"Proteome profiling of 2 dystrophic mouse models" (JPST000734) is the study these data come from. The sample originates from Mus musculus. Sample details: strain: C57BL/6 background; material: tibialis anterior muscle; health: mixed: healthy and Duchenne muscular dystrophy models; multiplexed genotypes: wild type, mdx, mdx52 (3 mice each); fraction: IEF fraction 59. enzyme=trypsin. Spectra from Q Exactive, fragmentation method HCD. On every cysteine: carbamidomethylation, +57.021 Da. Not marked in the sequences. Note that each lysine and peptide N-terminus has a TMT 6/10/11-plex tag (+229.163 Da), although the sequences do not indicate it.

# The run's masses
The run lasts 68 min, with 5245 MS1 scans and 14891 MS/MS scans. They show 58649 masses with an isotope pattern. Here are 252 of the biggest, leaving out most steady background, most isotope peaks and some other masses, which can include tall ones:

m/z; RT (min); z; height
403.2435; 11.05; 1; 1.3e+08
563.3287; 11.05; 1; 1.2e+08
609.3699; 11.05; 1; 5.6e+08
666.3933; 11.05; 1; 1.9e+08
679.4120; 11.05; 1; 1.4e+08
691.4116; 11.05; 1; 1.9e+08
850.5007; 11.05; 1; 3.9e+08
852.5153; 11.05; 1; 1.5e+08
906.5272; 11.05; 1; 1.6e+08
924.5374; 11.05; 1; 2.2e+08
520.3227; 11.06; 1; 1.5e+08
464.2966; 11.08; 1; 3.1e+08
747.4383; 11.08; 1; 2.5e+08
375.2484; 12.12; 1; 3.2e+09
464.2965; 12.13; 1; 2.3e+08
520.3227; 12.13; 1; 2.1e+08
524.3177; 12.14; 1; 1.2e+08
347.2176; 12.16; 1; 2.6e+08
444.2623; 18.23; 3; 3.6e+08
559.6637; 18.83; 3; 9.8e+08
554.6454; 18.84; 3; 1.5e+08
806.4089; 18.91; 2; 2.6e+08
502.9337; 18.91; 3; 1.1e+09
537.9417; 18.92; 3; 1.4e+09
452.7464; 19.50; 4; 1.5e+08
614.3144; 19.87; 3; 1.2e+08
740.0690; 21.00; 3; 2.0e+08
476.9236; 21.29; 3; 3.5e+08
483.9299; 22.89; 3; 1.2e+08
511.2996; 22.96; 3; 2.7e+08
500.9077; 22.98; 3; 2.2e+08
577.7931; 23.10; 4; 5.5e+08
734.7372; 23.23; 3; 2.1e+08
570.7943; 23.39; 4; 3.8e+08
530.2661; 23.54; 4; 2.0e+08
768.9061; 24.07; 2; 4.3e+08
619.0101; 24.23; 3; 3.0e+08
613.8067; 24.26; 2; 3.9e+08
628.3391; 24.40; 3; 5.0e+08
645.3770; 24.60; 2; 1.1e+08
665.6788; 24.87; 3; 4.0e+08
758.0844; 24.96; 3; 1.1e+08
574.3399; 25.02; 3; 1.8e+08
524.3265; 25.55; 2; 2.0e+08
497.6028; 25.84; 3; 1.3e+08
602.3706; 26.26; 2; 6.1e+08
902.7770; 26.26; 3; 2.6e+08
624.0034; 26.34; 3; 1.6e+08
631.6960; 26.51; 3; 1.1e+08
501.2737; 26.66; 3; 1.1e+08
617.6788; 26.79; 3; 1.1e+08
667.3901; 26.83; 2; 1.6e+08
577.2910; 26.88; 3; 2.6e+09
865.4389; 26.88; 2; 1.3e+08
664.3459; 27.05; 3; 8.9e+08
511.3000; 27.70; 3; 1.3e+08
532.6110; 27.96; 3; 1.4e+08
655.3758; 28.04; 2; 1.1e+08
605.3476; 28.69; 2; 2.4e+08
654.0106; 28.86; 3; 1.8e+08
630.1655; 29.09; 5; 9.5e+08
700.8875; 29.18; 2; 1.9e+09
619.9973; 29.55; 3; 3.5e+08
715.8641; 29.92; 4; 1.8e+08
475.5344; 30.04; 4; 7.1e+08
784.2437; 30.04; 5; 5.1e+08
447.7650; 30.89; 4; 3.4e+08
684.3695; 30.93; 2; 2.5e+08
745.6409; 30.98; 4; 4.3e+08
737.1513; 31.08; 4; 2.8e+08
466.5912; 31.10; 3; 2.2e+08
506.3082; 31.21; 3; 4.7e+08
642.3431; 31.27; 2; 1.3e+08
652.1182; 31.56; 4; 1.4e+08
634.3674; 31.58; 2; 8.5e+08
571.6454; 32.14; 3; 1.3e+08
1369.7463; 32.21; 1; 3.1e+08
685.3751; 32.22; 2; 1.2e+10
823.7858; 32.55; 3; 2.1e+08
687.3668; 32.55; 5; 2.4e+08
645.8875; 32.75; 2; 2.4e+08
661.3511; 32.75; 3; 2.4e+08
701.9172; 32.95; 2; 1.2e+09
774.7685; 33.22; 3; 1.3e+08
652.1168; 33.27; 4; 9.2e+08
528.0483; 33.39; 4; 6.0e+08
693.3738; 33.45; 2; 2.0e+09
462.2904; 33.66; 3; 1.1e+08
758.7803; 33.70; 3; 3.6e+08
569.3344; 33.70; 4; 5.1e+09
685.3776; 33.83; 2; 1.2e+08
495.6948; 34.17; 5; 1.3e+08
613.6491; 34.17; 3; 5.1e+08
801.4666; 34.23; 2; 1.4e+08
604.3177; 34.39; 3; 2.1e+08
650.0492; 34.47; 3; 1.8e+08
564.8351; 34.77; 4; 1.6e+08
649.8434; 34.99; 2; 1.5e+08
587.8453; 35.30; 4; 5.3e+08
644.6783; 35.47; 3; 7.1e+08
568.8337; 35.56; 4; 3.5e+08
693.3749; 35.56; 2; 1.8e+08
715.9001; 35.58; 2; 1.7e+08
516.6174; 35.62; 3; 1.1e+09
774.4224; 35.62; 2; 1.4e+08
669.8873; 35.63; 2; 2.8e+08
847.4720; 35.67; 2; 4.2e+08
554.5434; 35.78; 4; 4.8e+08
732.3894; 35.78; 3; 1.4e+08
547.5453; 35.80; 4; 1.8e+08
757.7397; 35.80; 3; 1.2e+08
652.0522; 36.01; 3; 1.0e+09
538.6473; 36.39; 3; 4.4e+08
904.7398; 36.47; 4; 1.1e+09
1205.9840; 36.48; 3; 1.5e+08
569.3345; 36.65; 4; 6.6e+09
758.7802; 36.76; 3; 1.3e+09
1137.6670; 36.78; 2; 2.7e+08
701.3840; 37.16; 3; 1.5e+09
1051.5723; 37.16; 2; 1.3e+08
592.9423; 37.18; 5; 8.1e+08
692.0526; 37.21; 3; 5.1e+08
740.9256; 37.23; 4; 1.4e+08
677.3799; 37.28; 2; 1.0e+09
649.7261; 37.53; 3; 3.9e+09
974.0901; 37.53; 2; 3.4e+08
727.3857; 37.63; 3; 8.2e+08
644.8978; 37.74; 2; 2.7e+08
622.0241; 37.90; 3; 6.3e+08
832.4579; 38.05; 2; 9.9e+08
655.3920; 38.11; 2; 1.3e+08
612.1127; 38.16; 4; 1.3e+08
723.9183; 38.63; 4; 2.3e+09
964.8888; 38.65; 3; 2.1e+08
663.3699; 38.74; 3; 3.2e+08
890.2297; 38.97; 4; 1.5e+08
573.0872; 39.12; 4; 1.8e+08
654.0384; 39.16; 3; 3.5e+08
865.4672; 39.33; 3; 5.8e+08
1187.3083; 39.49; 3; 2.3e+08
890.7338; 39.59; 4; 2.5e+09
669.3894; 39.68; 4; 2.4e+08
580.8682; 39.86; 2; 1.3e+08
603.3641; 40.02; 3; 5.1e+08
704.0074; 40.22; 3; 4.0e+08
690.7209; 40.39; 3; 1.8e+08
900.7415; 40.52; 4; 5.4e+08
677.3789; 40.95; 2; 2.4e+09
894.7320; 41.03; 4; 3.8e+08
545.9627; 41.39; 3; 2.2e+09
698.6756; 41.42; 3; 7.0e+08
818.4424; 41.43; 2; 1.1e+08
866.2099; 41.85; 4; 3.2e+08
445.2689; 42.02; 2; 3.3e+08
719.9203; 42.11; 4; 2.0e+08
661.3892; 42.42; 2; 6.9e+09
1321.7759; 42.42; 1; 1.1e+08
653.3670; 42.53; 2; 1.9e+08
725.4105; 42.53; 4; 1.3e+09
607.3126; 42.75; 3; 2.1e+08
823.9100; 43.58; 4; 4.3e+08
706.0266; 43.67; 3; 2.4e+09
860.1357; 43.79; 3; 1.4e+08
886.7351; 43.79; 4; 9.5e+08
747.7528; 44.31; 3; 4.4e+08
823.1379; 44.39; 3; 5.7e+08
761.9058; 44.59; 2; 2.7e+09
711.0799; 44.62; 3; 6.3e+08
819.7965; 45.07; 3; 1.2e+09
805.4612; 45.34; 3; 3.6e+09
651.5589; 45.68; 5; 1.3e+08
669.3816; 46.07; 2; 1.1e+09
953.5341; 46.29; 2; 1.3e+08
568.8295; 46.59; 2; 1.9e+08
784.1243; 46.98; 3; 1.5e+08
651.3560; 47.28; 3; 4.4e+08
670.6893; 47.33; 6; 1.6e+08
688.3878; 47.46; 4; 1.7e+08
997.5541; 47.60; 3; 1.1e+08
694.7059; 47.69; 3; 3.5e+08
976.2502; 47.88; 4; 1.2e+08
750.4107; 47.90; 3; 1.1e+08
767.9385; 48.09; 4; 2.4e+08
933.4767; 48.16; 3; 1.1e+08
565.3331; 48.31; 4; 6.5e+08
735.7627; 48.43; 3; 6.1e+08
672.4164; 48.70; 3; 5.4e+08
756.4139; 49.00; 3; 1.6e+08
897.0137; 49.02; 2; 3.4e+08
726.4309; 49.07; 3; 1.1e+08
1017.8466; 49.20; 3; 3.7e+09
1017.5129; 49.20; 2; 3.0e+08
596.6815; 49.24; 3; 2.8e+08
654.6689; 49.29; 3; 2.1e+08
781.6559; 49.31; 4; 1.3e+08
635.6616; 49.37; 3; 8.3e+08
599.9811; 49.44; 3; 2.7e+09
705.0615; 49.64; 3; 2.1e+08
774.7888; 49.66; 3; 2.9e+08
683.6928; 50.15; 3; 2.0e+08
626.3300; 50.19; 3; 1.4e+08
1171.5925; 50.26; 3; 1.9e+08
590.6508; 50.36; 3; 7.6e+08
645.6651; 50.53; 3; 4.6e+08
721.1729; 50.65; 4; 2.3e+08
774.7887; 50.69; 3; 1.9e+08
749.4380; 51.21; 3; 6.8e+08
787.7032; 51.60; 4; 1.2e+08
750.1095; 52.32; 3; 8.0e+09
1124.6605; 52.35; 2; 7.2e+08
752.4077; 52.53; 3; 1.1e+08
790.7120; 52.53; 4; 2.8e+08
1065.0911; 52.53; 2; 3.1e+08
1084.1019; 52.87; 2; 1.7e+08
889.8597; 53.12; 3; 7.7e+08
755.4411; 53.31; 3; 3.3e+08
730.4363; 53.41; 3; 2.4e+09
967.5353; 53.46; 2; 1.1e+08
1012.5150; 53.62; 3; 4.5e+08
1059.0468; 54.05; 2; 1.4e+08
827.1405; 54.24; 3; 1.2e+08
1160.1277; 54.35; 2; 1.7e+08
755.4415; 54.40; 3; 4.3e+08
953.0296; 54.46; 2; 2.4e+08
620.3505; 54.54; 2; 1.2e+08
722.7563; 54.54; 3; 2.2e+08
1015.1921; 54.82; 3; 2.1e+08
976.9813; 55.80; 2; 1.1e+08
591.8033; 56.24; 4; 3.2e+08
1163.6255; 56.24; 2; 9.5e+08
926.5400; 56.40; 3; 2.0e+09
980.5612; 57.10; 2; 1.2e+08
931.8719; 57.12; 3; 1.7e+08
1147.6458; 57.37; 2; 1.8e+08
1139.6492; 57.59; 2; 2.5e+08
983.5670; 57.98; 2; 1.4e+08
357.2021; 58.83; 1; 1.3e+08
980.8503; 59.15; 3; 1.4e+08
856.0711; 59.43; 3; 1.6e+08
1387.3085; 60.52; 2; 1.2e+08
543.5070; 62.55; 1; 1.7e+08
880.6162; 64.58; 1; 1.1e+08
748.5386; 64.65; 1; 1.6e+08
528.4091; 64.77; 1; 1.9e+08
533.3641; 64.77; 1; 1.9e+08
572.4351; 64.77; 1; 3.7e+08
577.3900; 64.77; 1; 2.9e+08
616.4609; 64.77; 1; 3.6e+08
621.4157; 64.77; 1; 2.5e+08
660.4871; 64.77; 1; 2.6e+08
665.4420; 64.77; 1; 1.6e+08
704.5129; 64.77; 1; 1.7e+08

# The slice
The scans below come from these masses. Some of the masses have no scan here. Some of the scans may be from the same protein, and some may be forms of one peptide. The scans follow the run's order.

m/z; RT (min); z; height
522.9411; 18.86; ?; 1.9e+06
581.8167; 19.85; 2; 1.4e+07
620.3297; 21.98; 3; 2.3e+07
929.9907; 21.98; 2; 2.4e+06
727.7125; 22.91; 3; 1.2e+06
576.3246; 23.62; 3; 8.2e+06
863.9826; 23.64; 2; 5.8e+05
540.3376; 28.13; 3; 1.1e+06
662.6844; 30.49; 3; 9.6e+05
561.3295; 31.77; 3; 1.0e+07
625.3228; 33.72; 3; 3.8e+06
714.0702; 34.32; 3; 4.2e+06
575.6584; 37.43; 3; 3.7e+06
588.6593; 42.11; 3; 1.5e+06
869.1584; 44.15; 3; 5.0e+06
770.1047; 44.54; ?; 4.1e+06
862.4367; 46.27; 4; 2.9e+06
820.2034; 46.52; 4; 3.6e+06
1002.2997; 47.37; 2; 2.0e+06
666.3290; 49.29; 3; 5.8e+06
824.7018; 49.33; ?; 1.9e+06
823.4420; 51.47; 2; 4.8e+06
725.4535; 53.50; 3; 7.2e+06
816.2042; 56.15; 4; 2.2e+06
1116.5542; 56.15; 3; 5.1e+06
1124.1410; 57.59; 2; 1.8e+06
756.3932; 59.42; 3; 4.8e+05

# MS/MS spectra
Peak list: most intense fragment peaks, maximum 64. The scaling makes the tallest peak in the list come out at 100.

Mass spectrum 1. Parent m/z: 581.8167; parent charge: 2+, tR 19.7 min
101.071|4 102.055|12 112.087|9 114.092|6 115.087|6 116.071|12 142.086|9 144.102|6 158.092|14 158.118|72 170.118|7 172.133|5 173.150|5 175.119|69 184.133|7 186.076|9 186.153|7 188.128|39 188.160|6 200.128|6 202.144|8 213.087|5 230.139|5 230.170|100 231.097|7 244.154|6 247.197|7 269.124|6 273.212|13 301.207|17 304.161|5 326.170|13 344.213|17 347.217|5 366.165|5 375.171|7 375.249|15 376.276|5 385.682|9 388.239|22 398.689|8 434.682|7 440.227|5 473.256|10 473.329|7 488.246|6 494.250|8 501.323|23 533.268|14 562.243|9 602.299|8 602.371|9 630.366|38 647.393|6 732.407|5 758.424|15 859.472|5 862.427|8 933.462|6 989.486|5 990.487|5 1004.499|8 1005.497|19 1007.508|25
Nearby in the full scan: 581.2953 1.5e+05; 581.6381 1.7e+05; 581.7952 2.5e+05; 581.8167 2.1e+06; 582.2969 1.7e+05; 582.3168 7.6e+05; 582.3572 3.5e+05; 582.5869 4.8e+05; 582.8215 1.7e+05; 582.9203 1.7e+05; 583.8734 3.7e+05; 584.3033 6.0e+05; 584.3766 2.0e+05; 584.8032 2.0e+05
Top hit: ASLEQTER [99%]
Protein: Myosin-4 (Myh4, Q5SX39)
What each peak is: 101.071 imm(Q), 102.055 imm(E), 112.087 imm(R-NH3), 158.092 y1-NH3, 175.119 y1, 230.170 cleaved tag, 273.212 a1, 301.207 b1, 304.161 y2, 388.239 b2, 473.329 a3, 501.323 b3, 533.268 y4, 602.371 a4, 630.366 b4, 758.424 b5, 859.472 b6, 862.427 y7

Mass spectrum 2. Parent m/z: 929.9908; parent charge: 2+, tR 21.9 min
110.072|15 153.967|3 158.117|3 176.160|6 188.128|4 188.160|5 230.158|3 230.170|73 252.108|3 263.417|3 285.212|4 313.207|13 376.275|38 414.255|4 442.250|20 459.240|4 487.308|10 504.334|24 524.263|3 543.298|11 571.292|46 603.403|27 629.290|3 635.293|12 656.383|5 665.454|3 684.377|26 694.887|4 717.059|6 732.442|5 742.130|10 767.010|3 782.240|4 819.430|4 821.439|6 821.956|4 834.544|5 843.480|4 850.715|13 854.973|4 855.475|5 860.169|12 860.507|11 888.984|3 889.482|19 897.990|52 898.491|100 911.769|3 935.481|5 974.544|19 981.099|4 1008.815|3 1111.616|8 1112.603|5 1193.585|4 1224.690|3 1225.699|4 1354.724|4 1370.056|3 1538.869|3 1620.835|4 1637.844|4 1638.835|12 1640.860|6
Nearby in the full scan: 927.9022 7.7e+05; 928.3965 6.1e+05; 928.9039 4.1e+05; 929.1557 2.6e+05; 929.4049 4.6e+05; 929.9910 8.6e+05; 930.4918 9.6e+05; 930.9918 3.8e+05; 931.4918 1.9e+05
Top hit: M[Oxidation]EELHNQEVQK [99%]
Protein: Non-POU domain-containing octamer-binding protein (Nono, Q99K48)
What each peak is: 110.072 imm(H), 230.170 cleaved tag, 376.275 y1, 442.250 b2-CH4SO, 487.308 y2-NH3, 504.334 y2, 571.292 b3-CH4SO, 603.403 y3, 635.293 b3, 684.377 b4-CH4SO, 732.442 y4, 821.439 b5-CH4SO, 843.480 y5-NH3, 860.507 y5, 897.990 parent-CH4SO++, 898.491 parent-CH4SO++ iso1, 935.481 b6-CH4SO, 974.544 y6, 1111.616 y7, 1224.690 y8, 1225.699 y8 iso1

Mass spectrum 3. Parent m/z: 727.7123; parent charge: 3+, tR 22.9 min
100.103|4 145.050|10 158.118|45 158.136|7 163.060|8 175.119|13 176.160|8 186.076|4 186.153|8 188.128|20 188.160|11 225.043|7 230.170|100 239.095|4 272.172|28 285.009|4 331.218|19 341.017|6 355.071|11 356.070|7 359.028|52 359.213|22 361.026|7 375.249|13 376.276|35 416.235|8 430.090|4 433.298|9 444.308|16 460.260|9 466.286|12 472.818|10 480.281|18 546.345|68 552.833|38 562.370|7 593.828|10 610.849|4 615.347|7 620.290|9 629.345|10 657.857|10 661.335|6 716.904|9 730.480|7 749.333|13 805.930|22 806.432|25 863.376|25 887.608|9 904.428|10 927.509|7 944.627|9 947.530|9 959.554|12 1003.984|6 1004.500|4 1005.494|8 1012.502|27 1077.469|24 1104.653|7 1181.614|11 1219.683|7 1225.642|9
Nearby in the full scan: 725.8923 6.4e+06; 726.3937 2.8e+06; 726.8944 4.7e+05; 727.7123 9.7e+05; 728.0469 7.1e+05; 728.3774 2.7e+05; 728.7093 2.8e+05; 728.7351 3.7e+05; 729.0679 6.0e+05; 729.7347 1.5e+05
Top hit: ETCENVDCGPGKK [99%]
Protein: Follistatin (Fst, P47931)
What each peak is: 230.170 cleaved tag, 331.218 a1, 359.213 b1, 376.276 y1, 444.308 y4++, 460.260 b2, 472.818 y5++, 552.833 y6++, 620.290 b3, 716.904 y9++, 749.333 b4, 863.376 b5, 887.608 y4, 944.627 y5, 1077.469 b7, 1104.653 y6, 1219.683 y7

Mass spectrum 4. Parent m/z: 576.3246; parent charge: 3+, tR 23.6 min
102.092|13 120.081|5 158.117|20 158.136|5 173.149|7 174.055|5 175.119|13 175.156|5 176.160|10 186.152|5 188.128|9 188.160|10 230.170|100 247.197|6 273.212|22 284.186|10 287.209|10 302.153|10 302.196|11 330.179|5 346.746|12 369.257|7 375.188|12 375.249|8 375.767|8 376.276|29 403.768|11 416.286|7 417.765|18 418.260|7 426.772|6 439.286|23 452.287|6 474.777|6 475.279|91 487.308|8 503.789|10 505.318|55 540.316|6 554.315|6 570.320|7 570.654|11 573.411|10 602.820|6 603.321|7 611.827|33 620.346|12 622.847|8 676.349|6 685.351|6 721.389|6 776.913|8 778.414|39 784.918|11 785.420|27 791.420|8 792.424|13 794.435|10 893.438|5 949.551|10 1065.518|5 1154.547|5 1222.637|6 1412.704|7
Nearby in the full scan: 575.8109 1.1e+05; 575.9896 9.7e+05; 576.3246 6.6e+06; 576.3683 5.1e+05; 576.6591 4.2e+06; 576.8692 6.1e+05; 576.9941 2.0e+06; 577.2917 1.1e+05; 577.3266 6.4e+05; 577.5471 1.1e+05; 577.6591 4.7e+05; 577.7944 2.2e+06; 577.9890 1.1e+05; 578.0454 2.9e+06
Top hit: SM[Oxidation]KGAGTDEK [98%]
Protein: Annexin A6 (Anxa6, P14824)
What each peak is: 230.170 cleaved tag, 376.276 y1, 475.279 b5++, 487.308 y2-H2O, 503.789 b6++, 505.318 y2, 554.315 b7++, 570.320 parent-H2O+++, 570.654 parent-NH3+++, 602.820 b8-H2O++, 603.321 y3-NH3, 611.827 b8++, 620.346 y3, 676.349 b9++, 721.389 y4, 778.414 y5, 949.551 b5, 1222.637 b8

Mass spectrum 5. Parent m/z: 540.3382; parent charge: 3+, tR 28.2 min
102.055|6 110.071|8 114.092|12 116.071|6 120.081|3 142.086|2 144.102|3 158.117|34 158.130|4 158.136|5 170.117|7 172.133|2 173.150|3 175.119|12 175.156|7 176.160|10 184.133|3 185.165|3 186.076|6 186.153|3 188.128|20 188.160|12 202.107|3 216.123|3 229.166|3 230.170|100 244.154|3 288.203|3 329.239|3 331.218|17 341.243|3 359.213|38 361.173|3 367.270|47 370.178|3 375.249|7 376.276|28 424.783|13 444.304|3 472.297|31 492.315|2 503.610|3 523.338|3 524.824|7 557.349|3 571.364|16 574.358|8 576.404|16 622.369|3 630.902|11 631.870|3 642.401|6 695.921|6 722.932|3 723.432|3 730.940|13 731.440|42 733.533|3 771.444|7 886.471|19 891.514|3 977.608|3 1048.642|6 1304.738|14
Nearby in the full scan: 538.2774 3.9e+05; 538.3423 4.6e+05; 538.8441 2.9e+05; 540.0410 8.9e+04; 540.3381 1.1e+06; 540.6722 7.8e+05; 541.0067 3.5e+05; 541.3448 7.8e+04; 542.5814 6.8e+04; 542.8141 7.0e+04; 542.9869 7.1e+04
Top hit: ELVAEDKK [99%]
Protein: Mixed lineage kinase domain-like protein (Mlkl, Q9D2Y4)
What each peak is: 102.055 imm(E), 230.170 cleaved tag, 331.218 a1, 359.213 b1, 367.270 y2++, 376.276 y1, 424.783 y3++, 444.304 a2, 472.297 b2, 524.824 y5++, 571.364 b3, 574.358 y6++, 622.369 b7++, 630.902 y7++, 642.401 b4, 733.533 y2, 771.444 b5, 886.471 b6, 977.608 y4, 1048.642 y5

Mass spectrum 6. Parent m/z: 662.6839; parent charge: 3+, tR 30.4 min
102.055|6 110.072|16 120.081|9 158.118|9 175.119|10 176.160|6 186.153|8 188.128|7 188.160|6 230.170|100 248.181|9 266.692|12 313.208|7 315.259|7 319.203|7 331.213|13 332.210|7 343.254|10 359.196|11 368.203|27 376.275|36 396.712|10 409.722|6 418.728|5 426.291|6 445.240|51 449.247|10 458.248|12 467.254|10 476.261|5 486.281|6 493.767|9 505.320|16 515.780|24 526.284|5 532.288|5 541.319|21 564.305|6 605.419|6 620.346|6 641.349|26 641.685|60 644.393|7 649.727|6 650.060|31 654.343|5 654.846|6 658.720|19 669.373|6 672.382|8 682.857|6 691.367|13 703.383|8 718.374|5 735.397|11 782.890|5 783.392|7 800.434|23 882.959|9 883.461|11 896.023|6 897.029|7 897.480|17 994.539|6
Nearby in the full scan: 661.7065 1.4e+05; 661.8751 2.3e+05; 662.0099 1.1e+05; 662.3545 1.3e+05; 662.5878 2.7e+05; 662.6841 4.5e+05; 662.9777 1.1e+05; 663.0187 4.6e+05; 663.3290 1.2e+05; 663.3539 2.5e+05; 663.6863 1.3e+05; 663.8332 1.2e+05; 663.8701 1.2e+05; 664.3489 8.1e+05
Top hit: M[Oxidation]LDQTTNFEERK [90%]
Protein: Smoothelin (Smtn, Q921U8)
What each peak is: 102.055 imm(E), 120.081 imm(F), 230.170 cleaved tag, 266.692 y2++, 331.213 y3++, 376.275 y1, 426.291 b2-CH4SO, 526.284 y6++, 541.319 b3-CH4SO, 641.349 parent-CH4SO+++, 641.685 parent-CH4SO+++ iso1, 644.393 y3-NH3, 669.373 b4-CH4SO, 682.857 y9-NH3++, 691.367 y9++

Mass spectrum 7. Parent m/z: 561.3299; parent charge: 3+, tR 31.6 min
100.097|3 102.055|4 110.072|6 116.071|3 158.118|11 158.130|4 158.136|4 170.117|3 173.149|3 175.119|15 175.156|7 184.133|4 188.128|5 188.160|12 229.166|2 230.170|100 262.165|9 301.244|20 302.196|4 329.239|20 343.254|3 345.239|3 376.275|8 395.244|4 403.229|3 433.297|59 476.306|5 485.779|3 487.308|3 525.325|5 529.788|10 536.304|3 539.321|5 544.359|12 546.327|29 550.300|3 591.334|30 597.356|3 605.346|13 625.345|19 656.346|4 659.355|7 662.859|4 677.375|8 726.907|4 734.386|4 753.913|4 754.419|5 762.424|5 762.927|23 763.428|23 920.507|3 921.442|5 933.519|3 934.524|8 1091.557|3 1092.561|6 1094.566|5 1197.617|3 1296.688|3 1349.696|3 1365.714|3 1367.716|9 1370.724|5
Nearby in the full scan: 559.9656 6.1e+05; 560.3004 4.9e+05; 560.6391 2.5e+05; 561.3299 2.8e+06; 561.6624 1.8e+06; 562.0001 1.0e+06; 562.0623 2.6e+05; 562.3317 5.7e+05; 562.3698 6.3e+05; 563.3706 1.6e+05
Top hit: VFDKEGN[Deamidated]GK [99%]
Protein: Myosin light chain 6B (Myl6b, Q8CI43)
What each peak is: 102.055 imm(E), 230.170 cleaved tag, 301.244 a1, 329.239 b1, 376.275 y1, 433.297 y2, 476.306 b2, 539.321 b5++, 546.327 y6++, 591.334 b3, 605.346 y4, 625.345 b7++, 659.355 internal-DKEG, 677.375 y8++, 734.386 y5

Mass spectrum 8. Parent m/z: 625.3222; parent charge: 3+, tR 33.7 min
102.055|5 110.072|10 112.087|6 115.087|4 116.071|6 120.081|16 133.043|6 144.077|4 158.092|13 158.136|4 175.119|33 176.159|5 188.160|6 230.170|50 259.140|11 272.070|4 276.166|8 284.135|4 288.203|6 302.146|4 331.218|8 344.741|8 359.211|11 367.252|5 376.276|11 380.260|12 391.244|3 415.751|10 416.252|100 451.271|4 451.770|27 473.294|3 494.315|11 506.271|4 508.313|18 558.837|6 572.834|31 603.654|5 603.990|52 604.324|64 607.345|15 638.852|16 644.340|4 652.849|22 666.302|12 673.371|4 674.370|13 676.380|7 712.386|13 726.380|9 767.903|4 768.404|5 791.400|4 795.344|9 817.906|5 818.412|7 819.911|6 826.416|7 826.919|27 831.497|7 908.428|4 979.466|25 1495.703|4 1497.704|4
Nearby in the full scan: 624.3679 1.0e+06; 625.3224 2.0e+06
Top hit: EKDAIECFM[Oxidation]TR [99%]
Protein: Alpha/beta hydrolase domain-containing protein 17B (Abhd17b, Q7M759)
What each peak is: 102.055 imm(E), 112.087 imm(R-NH3), 120.081 imm(F), 133.043 imm(C(cam)), 158.092 y1-NH3, 175.119 y1, 230.170 cleaved tag, 259.140 y2-NH3, 276.166 y2, 331.218 a1, 359.211 b1, 416.252 b3++, 451.770 b4++, 506.271 y4-CH4SO, 508.313 b5++, 572.834 b6++, 603.990 parent-CH4SO+++, 604.324 parent-CH4SO+++ iso1, 644.340 b7-NH3++, 652.849 b7++, 666.302 y5-CH4SO, 726.380 b8++, 795.344 y6-CH4SO, 831.497 b3, 908.428 y7-CH4SO, 979.466 y8-CH4SO

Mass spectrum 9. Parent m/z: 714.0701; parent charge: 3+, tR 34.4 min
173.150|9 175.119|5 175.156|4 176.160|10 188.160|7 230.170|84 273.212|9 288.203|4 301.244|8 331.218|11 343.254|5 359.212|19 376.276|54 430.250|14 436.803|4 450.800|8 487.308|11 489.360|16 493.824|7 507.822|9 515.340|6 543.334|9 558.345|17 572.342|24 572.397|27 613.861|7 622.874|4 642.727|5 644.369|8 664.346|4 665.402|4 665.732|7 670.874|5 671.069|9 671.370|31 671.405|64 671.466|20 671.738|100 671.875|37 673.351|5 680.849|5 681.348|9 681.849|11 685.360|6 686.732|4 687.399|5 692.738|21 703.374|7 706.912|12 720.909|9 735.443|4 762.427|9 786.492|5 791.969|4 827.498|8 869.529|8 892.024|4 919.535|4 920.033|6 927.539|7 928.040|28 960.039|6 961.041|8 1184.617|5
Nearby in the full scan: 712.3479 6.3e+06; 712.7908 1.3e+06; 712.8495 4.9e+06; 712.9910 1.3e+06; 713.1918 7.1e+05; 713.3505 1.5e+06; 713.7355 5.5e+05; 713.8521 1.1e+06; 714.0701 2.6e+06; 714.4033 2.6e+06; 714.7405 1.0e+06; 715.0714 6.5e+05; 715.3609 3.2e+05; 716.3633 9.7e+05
Top hit: EALKNEM[Oxidation]DVM[Oxidation]IK [99%]
Protein: Inositol monophosphatase 1 (Impa1, O55023)
What each peak is: 230.170 cleaved tag, 331.218 a1, 359.212 b1, 376.276 y1, 430.250 b2, 450.800 b4++, 489.360 y2, 507.822 b5++, 515.340 a3, 543.334 b3, 572.342 b6++, 572.397 y3-CH4SO, 671.466 y4-CH4SO, 692.738 parent-CH4SO+++, 703.374 b8++, 786.492 y5-CH4SO

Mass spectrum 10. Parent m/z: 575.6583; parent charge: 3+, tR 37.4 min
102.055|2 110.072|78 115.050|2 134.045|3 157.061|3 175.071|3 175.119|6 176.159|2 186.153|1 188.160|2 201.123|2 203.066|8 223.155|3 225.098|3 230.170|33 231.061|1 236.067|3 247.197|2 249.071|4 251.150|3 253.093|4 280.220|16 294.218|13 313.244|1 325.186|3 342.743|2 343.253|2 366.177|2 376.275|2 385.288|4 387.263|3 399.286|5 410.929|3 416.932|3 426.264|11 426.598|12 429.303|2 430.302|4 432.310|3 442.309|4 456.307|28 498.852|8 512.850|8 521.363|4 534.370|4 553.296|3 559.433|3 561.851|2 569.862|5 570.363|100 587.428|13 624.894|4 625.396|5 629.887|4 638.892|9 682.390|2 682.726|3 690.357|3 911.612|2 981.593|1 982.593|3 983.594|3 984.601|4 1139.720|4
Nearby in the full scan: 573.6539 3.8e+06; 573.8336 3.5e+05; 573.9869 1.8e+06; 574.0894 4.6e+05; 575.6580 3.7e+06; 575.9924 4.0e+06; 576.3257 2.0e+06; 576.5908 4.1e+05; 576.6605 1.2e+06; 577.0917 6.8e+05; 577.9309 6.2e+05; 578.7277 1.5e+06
Top hit: KPLNIDHLSDD [99%]
Protein: Troponin T, fast skeletal muscle (Tnnt3, Q9QZ47)
What each peak is: 110.072 imm(H), 134.045 y1, 175.071 internal-SD-CO, 201.123 internal-LS, 203.066 internal-SD, 223.155 internal-HL-CO, 225.098 internal-DH-CO, 230.170 cleaved tag, 231.061 y2-H2O, 249.071 y2, 251.150 internal-HL, 253.093 internal-DH, 294.218 b1++, 325.186 internal-PLN, 342.743 b2++, 366.177 internal-IDH, 399.286 b3++, 456.307 b4++, 512.850 b5++, 553.296 internal-PLNID, 559.433 a1, 561.851 b6-NH3++, 570.363 b6++, 587.428 b1, 629.887 b7-H2O++, 638.892 b7++, 690.357 internal-PLNIDH, 911.612 b4, 1139.720 b6

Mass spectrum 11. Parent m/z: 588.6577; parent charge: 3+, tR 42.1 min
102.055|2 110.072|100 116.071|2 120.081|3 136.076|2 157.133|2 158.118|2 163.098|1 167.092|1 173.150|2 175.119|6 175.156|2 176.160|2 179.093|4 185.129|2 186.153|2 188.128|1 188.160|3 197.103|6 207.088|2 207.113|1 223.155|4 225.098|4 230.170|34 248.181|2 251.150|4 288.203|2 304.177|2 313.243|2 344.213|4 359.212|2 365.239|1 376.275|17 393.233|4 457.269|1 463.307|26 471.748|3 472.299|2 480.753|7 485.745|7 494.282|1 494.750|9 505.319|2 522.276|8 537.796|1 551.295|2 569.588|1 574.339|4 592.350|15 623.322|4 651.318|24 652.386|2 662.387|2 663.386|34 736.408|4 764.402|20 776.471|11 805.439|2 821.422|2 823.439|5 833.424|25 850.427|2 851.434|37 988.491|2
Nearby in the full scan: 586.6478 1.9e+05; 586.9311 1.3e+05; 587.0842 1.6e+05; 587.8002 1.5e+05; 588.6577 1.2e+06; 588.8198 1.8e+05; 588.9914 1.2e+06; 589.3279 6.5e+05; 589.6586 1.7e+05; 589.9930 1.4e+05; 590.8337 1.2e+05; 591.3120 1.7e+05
Top hit: YEELSHLAESK [99%]
Protein: Utrophin (Utrn, E9Q6R7)
What each peak is: 102.055 imm(E), 110.072 imm(H), 136.076 imm(Y), 157.133 internal-LA-CO, 185.129 internal-LA, 197.103 internal-SH-CO, 207.088 internal-SH-H2O, 223.155 y2-H2O++, 225.098 internal-SH, 230.170 cleaved tag, 251.150 internal-HL, 365.239 a1, 376.275 y1, 393.233 b1, 457.269 y6++, 463.307 y2, 485.745 b6-H2O++, 494.282 a2, 494.750 b6++, 522.276 b2, 551.295 b7++, 574.339 y3-H2O, 592.350 y3, 623.322 a3, 651.318 b3, 663.386 y4, 736.408 a4, 764.402 b4, 776.471 y5, 823.439 a5, 833.424 b5-H2O, 851.434 b5, 988.491 b6

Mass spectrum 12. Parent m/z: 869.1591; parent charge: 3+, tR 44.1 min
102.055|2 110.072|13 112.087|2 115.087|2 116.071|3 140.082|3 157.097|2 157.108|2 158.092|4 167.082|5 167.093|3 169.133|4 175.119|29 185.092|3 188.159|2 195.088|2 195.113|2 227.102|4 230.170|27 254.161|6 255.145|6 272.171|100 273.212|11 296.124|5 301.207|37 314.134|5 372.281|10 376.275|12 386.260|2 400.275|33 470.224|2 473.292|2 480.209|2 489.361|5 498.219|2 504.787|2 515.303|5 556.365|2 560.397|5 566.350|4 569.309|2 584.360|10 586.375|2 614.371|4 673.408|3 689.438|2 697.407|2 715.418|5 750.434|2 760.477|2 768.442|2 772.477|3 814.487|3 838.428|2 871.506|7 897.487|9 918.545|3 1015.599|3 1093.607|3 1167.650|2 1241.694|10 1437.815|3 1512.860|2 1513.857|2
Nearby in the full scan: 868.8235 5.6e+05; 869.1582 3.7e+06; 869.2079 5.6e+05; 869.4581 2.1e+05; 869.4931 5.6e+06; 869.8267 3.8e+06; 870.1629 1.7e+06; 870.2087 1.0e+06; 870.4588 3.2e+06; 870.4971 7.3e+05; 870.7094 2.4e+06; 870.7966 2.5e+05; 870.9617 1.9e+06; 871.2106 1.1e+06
Top hit: AVPSPSEPVPESGVVSIKDPR [90%]
Protein: Microtubule-associated protein (Map4, A0A0G2JFH2)
What each peak is: 102.055 imm(E), 112.087 imm(R-NH3), 157.097 internal-GV, 157.108 y1-H2O, 158.092 y1-NH3, 167.082 internal-PS-H2O, 175.119 y1, 185.092 internal-PS, 227.102 internal-EP, 230.170 cleaved tag, 254.161 y2-H2O, 255.145 y2-NH3, 272.171 y2, 273.212 a1, 296.124 internal-PSE-H2O, 301.207 b1, 314.134 internal-PSE, 372.281 a2, 400.275 b2, 470.224 internal-PESGV, 473.292 internal-KD, 498.219 internal-PSPSE, 556.365 a4, 566.350 b4-H2O, 584.360 b4, 586.375 internal-IKD, 673.408 internal-SIKD, 750.434 b6-H2O, 768.442 b6, 897.487 b7, 1093.607 b9, 1167.650 b19++, 1512.860 y12, 1513.857 y12 iso1

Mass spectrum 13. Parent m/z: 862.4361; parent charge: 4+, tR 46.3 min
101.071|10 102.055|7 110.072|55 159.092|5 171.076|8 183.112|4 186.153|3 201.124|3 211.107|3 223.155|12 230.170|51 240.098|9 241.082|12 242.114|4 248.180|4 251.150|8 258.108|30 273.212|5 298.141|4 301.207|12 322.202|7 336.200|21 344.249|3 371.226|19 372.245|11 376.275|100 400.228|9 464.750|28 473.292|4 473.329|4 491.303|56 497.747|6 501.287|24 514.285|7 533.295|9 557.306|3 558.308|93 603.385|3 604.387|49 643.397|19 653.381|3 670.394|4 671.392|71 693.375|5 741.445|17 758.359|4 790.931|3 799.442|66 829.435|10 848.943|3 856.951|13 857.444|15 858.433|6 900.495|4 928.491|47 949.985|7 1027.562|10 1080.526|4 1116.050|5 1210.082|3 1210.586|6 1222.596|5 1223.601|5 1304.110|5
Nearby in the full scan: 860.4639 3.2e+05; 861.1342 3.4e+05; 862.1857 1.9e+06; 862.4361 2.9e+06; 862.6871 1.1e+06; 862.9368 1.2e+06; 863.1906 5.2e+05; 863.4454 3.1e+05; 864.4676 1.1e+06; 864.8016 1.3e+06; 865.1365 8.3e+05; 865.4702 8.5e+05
Top hit: AAEGIQEVSTACTWN[Deamidated]GRPCSLSVHIDK selected as M+1 [90%]
Protein: Alpha-1-syntrophin (Snta1, Q61234)
What each peak is: 101.071 imm(Q), 102.055 imm(E), 110.072 imm(H), 159.092 imm(W), 183.112 internal-SL-H2O, 201.124 internal-SL, 223.155 internal-HI-CO, 230.170 cleaved tag, 240.098 internal-QE-H2O, 251.150 internal-HI, 258.108 internal-QE, 273.212 a1, 301.207 b1, 344.249 a2, 371.226 y4++, 372.245 b2, 376.275 y1, 473.292 a3, 491.303 y2, 501.287 b3, 514.285 y11+++, 533.295 y12+++, 558.308 b4, 604.387 y3, 643.397 a5, 653.381 b5-H2O, 671.392 b5, 741.445 y4, 790.931 y12-NH3++, 856.951 y13++, 900.495 a7, 928.491 b7, 949.985 y14++, 1027.562 b8, 1080.526 y16++, 1116.050 y17++, 1210.082 y19++, 1210.586 y19++ iso1

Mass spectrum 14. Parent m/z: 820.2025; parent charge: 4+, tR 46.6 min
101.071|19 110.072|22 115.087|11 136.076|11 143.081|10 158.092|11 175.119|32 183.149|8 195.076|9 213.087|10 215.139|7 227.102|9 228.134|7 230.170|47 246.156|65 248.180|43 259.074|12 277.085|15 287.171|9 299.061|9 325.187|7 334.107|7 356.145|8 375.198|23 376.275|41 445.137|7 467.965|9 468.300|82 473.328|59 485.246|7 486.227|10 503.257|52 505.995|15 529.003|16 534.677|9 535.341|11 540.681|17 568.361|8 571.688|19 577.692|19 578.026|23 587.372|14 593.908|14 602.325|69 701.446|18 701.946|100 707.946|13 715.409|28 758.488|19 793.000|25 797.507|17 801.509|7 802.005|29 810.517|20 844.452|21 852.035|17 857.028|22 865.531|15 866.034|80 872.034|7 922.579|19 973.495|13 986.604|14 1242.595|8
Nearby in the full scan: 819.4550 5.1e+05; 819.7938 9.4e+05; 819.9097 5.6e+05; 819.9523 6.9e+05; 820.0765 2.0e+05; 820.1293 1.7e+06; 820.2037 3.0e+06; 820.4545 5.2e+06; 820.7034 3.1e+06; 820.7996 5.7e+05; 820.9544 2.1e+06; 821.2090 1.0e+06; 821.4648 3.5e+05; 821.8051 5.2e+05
Top hit: no reliable match

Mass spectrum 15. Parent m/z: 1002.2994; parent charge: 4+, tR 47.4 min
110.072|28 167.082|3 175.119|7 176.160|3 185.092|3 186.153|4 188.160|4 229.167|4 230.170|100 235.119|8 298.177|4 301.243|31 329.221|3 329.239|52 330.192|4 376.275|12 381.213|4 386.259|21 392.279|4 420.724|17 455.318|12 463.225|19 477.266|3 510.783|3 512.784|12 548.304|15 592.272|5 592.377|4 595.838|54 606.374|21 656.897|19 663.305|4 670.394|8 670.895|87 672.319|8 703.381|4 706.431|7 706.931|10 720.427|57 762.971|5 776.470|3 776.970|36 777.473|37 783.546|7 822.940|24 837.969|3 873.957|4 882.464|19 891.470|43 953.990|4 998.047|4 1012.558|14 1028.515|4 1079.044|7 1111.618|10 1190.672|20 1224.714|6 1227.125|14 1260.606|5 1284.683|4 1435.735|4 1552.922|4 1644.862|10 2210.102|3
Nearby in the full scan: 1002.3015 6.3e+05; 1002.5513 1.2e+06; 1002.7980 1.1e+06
Top hit: VPKPTTEEVLPSLTSADHPLEDGLKAESGGSR selected as M+1 [90%]
Protein: Microtubule-associated protein (Map4, A0A0G2JFH2)
What each peak is: 110.072 imm(H), 167.082 internal-PS-H2O, 175.119 y1, 185.092 internal-PS, 230.170 cleaved tag, 235.119 internal-HP, 298.177 internal-LPS, 301.243 a1, 329.239 b1, 392.279 b3++, 455.318 internal-PK, 463.225 y5, 510.783 y8++, 592.272 y6, 595.838 y10++, 606.374 b7++, 663.305 y7, 670.895 b8++, 720.427 b9++, 776.970 b10++, 777.473 b10++ iso1, 783.546 b3, 822.940 y14++, 882.464 y15-H2O++, 891.470 y15++, 1190.672 y10, 1227.125 y22++, 1552.922 b10, 1644.862 y14

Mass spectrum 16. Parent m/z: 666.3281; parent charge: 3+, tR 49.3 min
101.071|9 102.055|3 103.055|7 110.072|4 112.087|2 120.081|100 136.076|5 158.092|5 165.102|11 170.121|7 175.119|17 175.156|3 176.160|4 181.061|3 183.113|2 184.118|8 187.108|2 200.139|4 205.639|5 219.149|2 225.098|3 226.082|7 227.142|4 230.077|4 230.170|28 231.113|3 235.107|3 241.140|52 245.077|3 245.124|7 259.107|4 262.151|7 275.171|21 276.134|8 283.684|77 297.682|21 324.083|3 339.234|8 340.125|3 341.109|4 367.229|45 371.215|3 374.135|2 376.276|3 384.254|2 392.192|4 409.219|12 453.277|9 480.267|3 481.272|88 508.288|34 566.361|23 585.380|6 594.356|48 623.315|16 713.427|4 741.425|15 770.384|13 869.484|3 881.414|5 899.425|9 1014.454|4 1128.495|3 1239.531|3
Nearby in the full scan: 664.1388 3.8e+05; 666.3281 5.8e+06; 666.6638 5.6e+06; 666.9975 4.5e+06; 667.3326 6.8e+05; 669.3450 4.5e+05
Top hit: HNIFQNDEFDVFSR [99%]
Protein: Activating signal cointegrator 1 complex subunit 2 (Ascc2, Q91WR3)
What each peak is: 101.071 imm(Q), 102.055 imm(E), 110.072 imm(H), 112.087 imm(R-NH3), 120.081 imm(F), 158.092 y1-NH3, 175.119 y1, 184.118 b1++, 230.077 internal-ND, 230.170 cleaved tag, 235.107 internal-FS, 241.140 b2++, 245.077 internal-DE, 245.124 y2-NH3, 262.151 y2, 276.134 internal-FQ, 297.682 b3++, 339.234 a1, 367.229 b1, 371.215 b4++, 392.192 y3-NH3, 409.219 y3, 453.277 a2, 481.272 b2, 508.288 y4, 566.361 a3, 594.356 b3, 623.315 y5, 713.427 a4, 741.425 b4, 770.384 y6, 869.484 b5, 881.414 y7-H2O, 899.425 y7, 1014.454 y8, 1128.495 y9, 1239.531 y10-NH3

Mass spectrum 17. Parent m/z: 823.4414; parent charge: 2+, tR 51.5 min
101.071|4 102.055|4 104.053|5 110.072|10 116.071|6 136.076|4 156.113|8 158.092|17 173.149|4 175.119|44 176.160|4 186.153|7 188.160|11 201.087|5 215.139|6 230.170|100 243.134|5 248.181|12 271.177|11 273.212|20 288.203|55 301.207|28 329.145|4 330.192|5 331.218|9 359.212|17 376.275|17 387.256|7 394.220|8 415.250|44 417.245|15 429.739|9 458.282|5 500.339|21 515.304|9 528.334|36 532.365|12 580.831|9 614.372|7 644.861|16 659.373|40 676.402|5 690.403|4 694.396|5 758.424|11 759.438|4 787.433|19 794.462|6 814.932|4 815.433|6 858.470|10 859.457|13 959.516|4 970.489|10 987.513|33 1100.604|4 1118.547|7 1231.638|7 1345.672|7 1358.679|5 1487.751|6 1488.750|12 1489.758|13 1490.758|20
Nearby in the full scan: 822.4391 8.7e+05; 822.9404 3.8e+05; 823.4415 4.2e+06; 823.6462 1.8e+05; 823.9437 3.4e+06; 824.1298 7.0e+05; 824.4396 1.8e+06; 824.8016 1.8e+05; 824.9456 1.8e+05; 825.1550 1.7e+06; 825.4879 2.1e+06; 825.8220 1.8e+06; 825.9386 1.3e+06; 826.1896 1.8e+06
Top hit: ANLMQAEIEELR [99%]
Protein: Myosin-4 (Myh4, Q5SX39)
What each peak is: 101.071 imm(Q), 102.055 imm(E), 104.053 imm(M), 158.092 y1-NH3, 175.119 y1, 201.087 internal-AE, 215.139 internal-EI-CO, 230.170 cleaved tag, 243.134 internal-EI, 271.177 y2-NH3, 273.212 a1, 288.203 y2, 301.207 b1, 329.145 internal-QAE, 387.256 a2, 415.250 b2, 417.245 y3, 500.339 a3, 528.334 b3, 659.373 b4, 759.438 a5, 787.433 b5, 814.932 parent-NH3++, 815.433 parent-NH3++ iso1, 858.470 b6, 859.457 y7, 959.516 a7, 970.489 b7-NH3, 987.513 b7, 1100.604 b8, 1118.547 y9, 1231.638 y10, 1345.672 y11, 1358.679 b10

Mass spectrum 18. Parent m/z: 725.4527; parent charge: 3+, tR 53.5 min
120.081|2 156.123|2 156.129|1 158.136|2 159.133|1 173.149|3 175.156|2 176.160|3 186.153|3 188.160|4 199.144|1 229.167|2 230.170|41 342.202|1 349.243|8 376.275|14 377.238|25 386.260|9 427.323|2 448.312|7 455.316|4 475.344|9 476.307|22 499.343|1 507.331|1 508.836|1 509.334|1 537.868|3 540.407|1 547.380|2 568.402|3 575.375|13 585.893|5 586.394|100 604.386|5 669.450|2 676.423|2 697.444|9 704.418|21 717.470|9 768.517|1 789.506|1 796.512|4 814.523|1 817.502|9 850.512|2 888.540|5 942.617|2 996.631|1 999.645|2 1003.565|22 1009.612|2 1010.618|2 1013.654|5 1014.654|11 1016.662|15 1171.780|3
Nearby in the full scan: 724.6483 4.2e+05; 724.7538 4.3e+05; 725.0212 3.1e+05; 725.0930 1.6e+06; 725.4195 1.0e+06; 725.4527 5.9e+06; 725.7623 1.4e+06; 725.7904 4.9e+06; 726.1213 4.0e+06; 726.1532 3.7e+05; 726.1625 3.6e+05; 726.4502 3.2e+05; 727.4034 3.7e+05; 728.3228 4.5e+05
Top hit: FVVELADPKLEVK [99%]
Protein: Myosin-binding protein C, slow-type (Mybpc1, Q6P6L5)
What each peak is: 120.081 imm(F), 199.144 internal-VV, 230.170 cleaved tag, 342.202 internal-VEL, 349.243 a1, 376.275 y1, 377.238 b1, 427.323 internal-PK-CO, 448.312 a2, 455.316 internal-PK, 475.344 y2, 476.307 b2, 537.868 y5++, 547.380 a3, 568.402 internal-PKL, 575.375 b3, 586.394 y6++, 604.386 y3, 676.423 a4, 697.444 internal-PKLE, 704.418 b4, 717.470 y4, 789.506 a5, 796.512 internal-PKLEV, 817.502 b5, 850.512 b11++, 888.540 b6, 1003.565 b7, 1171.780 y6

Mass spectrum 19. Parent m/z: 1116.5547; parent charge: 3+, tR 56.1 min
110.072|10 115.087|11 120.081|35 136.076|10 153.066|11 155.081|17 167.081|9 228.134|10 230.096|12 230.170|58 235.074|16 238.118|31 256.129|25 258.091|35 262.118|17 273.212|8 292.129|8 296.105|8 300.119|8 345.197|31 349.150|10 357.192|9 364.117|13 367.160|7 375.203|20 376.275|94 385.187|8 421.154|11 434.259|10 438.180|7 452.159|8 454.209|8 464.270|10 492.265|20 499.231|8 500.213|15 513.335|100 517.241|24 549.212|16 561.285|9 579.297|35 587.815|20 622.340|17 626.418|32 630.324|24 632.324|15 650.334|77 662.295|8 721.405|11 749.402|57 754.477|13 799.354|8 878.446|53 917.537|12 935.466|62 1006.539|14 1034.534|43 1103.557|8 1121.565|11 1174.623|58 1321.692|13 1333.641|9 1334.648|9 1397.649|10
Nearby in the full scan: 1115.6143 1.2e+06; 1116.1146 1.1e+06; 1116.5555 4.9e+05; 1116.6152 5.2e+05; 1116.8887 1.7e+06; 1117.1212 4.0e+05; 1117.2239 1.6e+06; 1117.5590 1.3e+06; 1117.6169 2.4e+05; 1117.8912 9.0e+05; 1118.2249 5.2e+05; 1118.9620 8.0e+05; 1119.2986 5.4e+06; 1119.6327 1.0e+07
Top hit: DFSAVEGVSM[Oxidation]EPGTFNLFPCYQIHK [99%]
Protein: Collagen alpha-1(XIV) chain (Col14a1, Q80X19)
What each peak is: 110.072 imm(H), 120.081 imm(F), 136.076 imm(Y), 155.081 internal-PG, 228.134 internal-NL, 230.096 internal-PC-CO, 230.170 cleaved tag, 235.074 internal-SM[Oxidation], 238.118 internal-PGT-H2O, 256.129 internal-PGT, 258.091 internal-PC, 262.118 internal-FN, 292.129 internal-YQ, 345.197 b1, 364.117 internal-SM[Oxidation]E, 375.203 internal-FNL, 376.275 y1, 421.154 internal-PCY, 452.159 internal-CYQ, 464.270 a2, 492.265 b2, 513.335 y2, 517.241 internal-PGTFN, 549.212 internal-PCYQ, 561.285 b3-H2O, 579.297 b3, 587.815 y7++, 622.340 a4, 626.418 y3, 630.324 internal-PGTFNL, 632.324 b4-H2O, 650.334 b4, 662.295 internal-PCYQI, 721.405 a5, 749.402 b5, 754.477 y4, 799.354 internal-PCYQIH, 878.446 b6, 917.537 y5, 935.466 b7, 1006.539 a8, 1034.534 b8, 1103.557 b9-H2O, 1121.565 b9, 1174.623 y7, 1321.692 y8, 1333.641 b11-CH4SO, 1334.648 b11-CH4SO iso1, 1397.649 b11

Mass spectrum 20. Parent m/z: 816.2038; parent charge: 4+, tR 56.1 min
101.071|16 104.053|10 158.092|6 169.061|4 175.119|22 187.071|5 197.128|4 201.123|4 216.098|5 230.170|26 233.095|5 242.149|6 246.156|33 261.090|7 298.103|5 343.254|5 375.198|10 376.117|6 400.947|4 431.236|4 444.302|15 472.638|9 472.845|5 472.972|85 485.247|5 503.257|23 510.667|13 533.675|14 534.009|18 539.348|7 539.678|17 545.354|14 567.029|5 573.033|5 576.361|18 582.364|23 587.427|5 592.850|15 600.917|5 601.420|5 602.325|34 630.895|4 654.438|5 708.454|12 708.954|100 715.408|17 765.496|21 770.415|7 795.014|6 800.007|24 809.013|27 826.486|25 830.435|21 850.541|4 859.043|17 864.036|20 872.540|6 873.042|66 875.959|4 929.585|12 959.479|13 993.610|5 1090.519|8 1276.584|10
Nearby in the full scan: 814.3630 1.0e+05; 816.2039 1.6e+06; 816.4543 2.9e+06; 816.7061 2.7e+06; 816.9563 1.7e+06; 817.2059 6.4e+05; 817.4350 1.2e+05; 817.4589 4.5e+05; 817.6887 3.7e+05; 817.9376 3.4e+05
Top hit: KKLE[Methyl]TDISQIQGEMEDIVQEAR [85%]
Protein: Myosin-4 (Myh4, Q5SX39) (or a close relative)
What each peak is: 101.071 imm(Q), 104.053 imm(M), 158.092 y1-NH3, 169.061 internal-GE-H2O, 175.119 y1, 187.071 internal-GE, 201.123 internal-IS, 216.098 internal-SQ, 230.170 cleaved tag, 233.095 internal-EM-CO, 242.149 internal-QI, 246.156 y2, 261.090 internal-EM, 375.198 y3, 376.117 internal-MED, 400.947 b4+++, 472.845 b2++, 472.972 b6+++, 485.247 y4-H2O, 503.257 y4, 510.667 b7+++, 539.678 b8+++, 582.364 b9+++, 587.427 b1, 600.917 b4++, 601.420 b4++ iso1, 602.325 y5, 708.954 b6++, 715.408 y6, 765.496 b7++, 800.007 b8-H2O++, 809.013 b8++, 830.435 y7, 864.036 b9-H2O++, 873.042 b9++, 929.585 b10++, 959.479 y8, 993.610 b11++, 1090.519 y9, 1276.584 y11

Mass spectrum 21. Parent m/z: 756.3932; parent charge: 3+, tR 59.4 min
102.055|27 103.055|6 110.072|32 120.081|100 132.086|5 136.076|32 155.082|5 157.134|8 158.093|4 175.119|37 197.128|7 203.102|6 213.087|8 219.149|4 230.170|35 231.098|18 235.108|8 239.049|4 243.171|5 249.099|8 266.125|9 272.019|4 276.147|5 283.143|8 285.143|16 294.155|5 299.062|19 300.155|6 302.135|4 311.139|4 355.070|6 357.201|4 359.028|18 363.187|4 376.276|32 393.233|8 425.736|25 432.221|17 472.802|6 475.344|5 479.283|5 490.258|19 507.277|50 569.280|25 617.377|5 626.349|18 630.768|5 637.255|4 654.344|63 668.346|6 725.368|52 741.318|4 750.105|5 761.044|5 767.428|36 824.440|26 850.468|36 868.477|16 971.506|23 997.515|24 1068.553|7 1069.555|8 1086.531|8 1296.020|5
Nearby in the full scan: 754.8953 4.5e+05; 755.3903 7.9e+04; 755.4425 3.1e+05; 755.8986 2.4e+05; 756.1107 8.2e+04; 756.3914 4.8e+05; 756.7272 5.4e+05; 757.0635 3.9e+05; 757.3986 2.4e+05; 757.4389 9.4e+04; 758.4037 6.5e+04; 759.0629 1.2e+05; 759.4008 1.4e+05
Top hit: YNFLTEALDFVGVHQER [99%]
Protein: Nucleoporin NUP188 (Nup188, Q6ZQH8)
What each peak is: 102.055 imm(E), 110.072 imm(H), 120.081 imm(F), 136.076 imm(Y), 158.093 y1-NH3, 175.119 y1, 203.102 internal-TE-CO, 213.087 internal-TE-H2O, 230.170 cleaved tag, 231.098 internal-TE, 266.125 internal-HQ, 285.143 y4++, 294.155 internal-GVH, 300.155 internal-ALD, 302.135 internal-TEA, 363.187 y6++, 393.233 b1, 432.221 y3, 479.283 a2, 507.277 b2, 569.280 y4, 626.349 a3, 654.344 b3, 668.346 y5, 725.368 y6, 767.428 b4, 824.440 y7, 850.468 b5-H2O, 868.477 b5, 971.506 y8, 997.515 b6, 1068.553 b7, 1069.555 b7 iso1, 1086.531 y9

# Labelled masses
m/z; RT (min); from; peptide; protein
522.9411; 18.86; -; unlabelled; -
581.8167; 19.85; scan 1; ASLEQTER; Myh4
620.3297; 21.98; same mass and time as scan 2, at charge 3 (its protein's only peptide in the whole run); M[Oxidation]EELHNQEVQK; Nono (rests on one peptide)
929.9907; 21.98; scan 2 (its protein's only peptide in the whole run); M[Oxidation]EELHNQEVQK; Nono (rests on one peptide)
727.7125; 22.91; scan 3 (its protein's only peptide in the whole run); ETCENVDCGPGKK; Fst (rests on one peptide)
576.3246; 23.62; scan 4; SM[Oxidation]KGAGTDEK; Anxa6
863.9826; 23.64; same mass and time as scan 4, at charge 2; SM[Oxidation]KGAGTDEK; Anxa6
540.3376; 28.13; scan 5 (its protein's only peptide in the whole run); ELVAEDKK; Mlkl (rests on one peptide)
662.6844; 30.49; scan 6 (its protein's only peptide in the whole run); M[Oxidation]LDQTTNFEERK; Smtn (rests on one peptide)
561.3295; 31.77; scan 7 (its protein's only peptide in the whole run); VFDKEGN[Deamidated]GK; Myl6b (rests on one peptide)
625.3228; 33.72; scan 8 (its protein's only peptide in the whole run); EKDAIECFM[Oxidation]TR; Abhd17b (rests on one peptide)
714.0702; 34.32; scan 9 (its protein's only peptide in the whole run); EALKNEM[Oxidation]DVM[Oxidation]IK; Impa1 (rests on one peptide)
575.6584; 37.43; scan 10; KPLNIDHLSDD; Tnnt3
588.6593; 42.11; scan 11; YEELSHLAESK; Utrn
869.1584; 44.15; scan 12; AVPSPSEPVPESGVVSIKDPR; Map4
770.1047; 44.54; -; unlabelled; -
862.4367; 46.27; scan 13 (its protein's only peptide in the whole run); AAEGIQEVSTACTWN[Deamidated]GRPCSLSVHIDK selected as M+1; Snta1 (rests on one peptide)
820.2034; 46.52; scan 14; unlabelled; -
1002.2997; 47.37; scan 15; VPKPTTEEVLPSLTSADHPLEDGLKAESGGSR selected as M+1; Map4
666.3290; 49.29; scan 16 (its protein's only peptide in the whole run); HNIFQNDEFDVFSR; Ascc2 (rests on one peptide)
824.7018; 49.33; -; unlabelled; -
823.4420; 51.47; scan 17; ANLMQAEIEELR; Myh4
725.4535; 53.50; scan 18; FVVELADPKLEVK; Mybpc1
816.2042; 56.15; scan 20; KKLE[Methyl]TDISQIQGEMEDIVQEAR; Myh4 (or a close relative)
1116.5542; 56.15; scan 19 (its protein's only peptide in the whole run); DFSAVEGVSM[Oxidation]EPGTFNLFPCYQIHK; Col14a1 (rests on one peptide)
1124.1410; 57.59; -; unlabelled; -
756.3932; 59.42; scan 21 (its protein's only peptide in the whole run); YNFLTEALDFVGVHQER; Nup188 (rests on one peptide)

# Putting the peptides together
- Scans 1, 17 and 20: 3 peptides of Myosin-4 (Myh4, Q5SX39). These scans cover residues 1682-1701 and 1732-1753 of its 1939 residues. 1 of the peptides could also come from a close relative.
- Scans 12 and 15: 2 peptides of Microtubule-associated protein (Map4, A0A0G2JFH2). These scans cover residues 301-332 and 427-447 of its 1441 residues.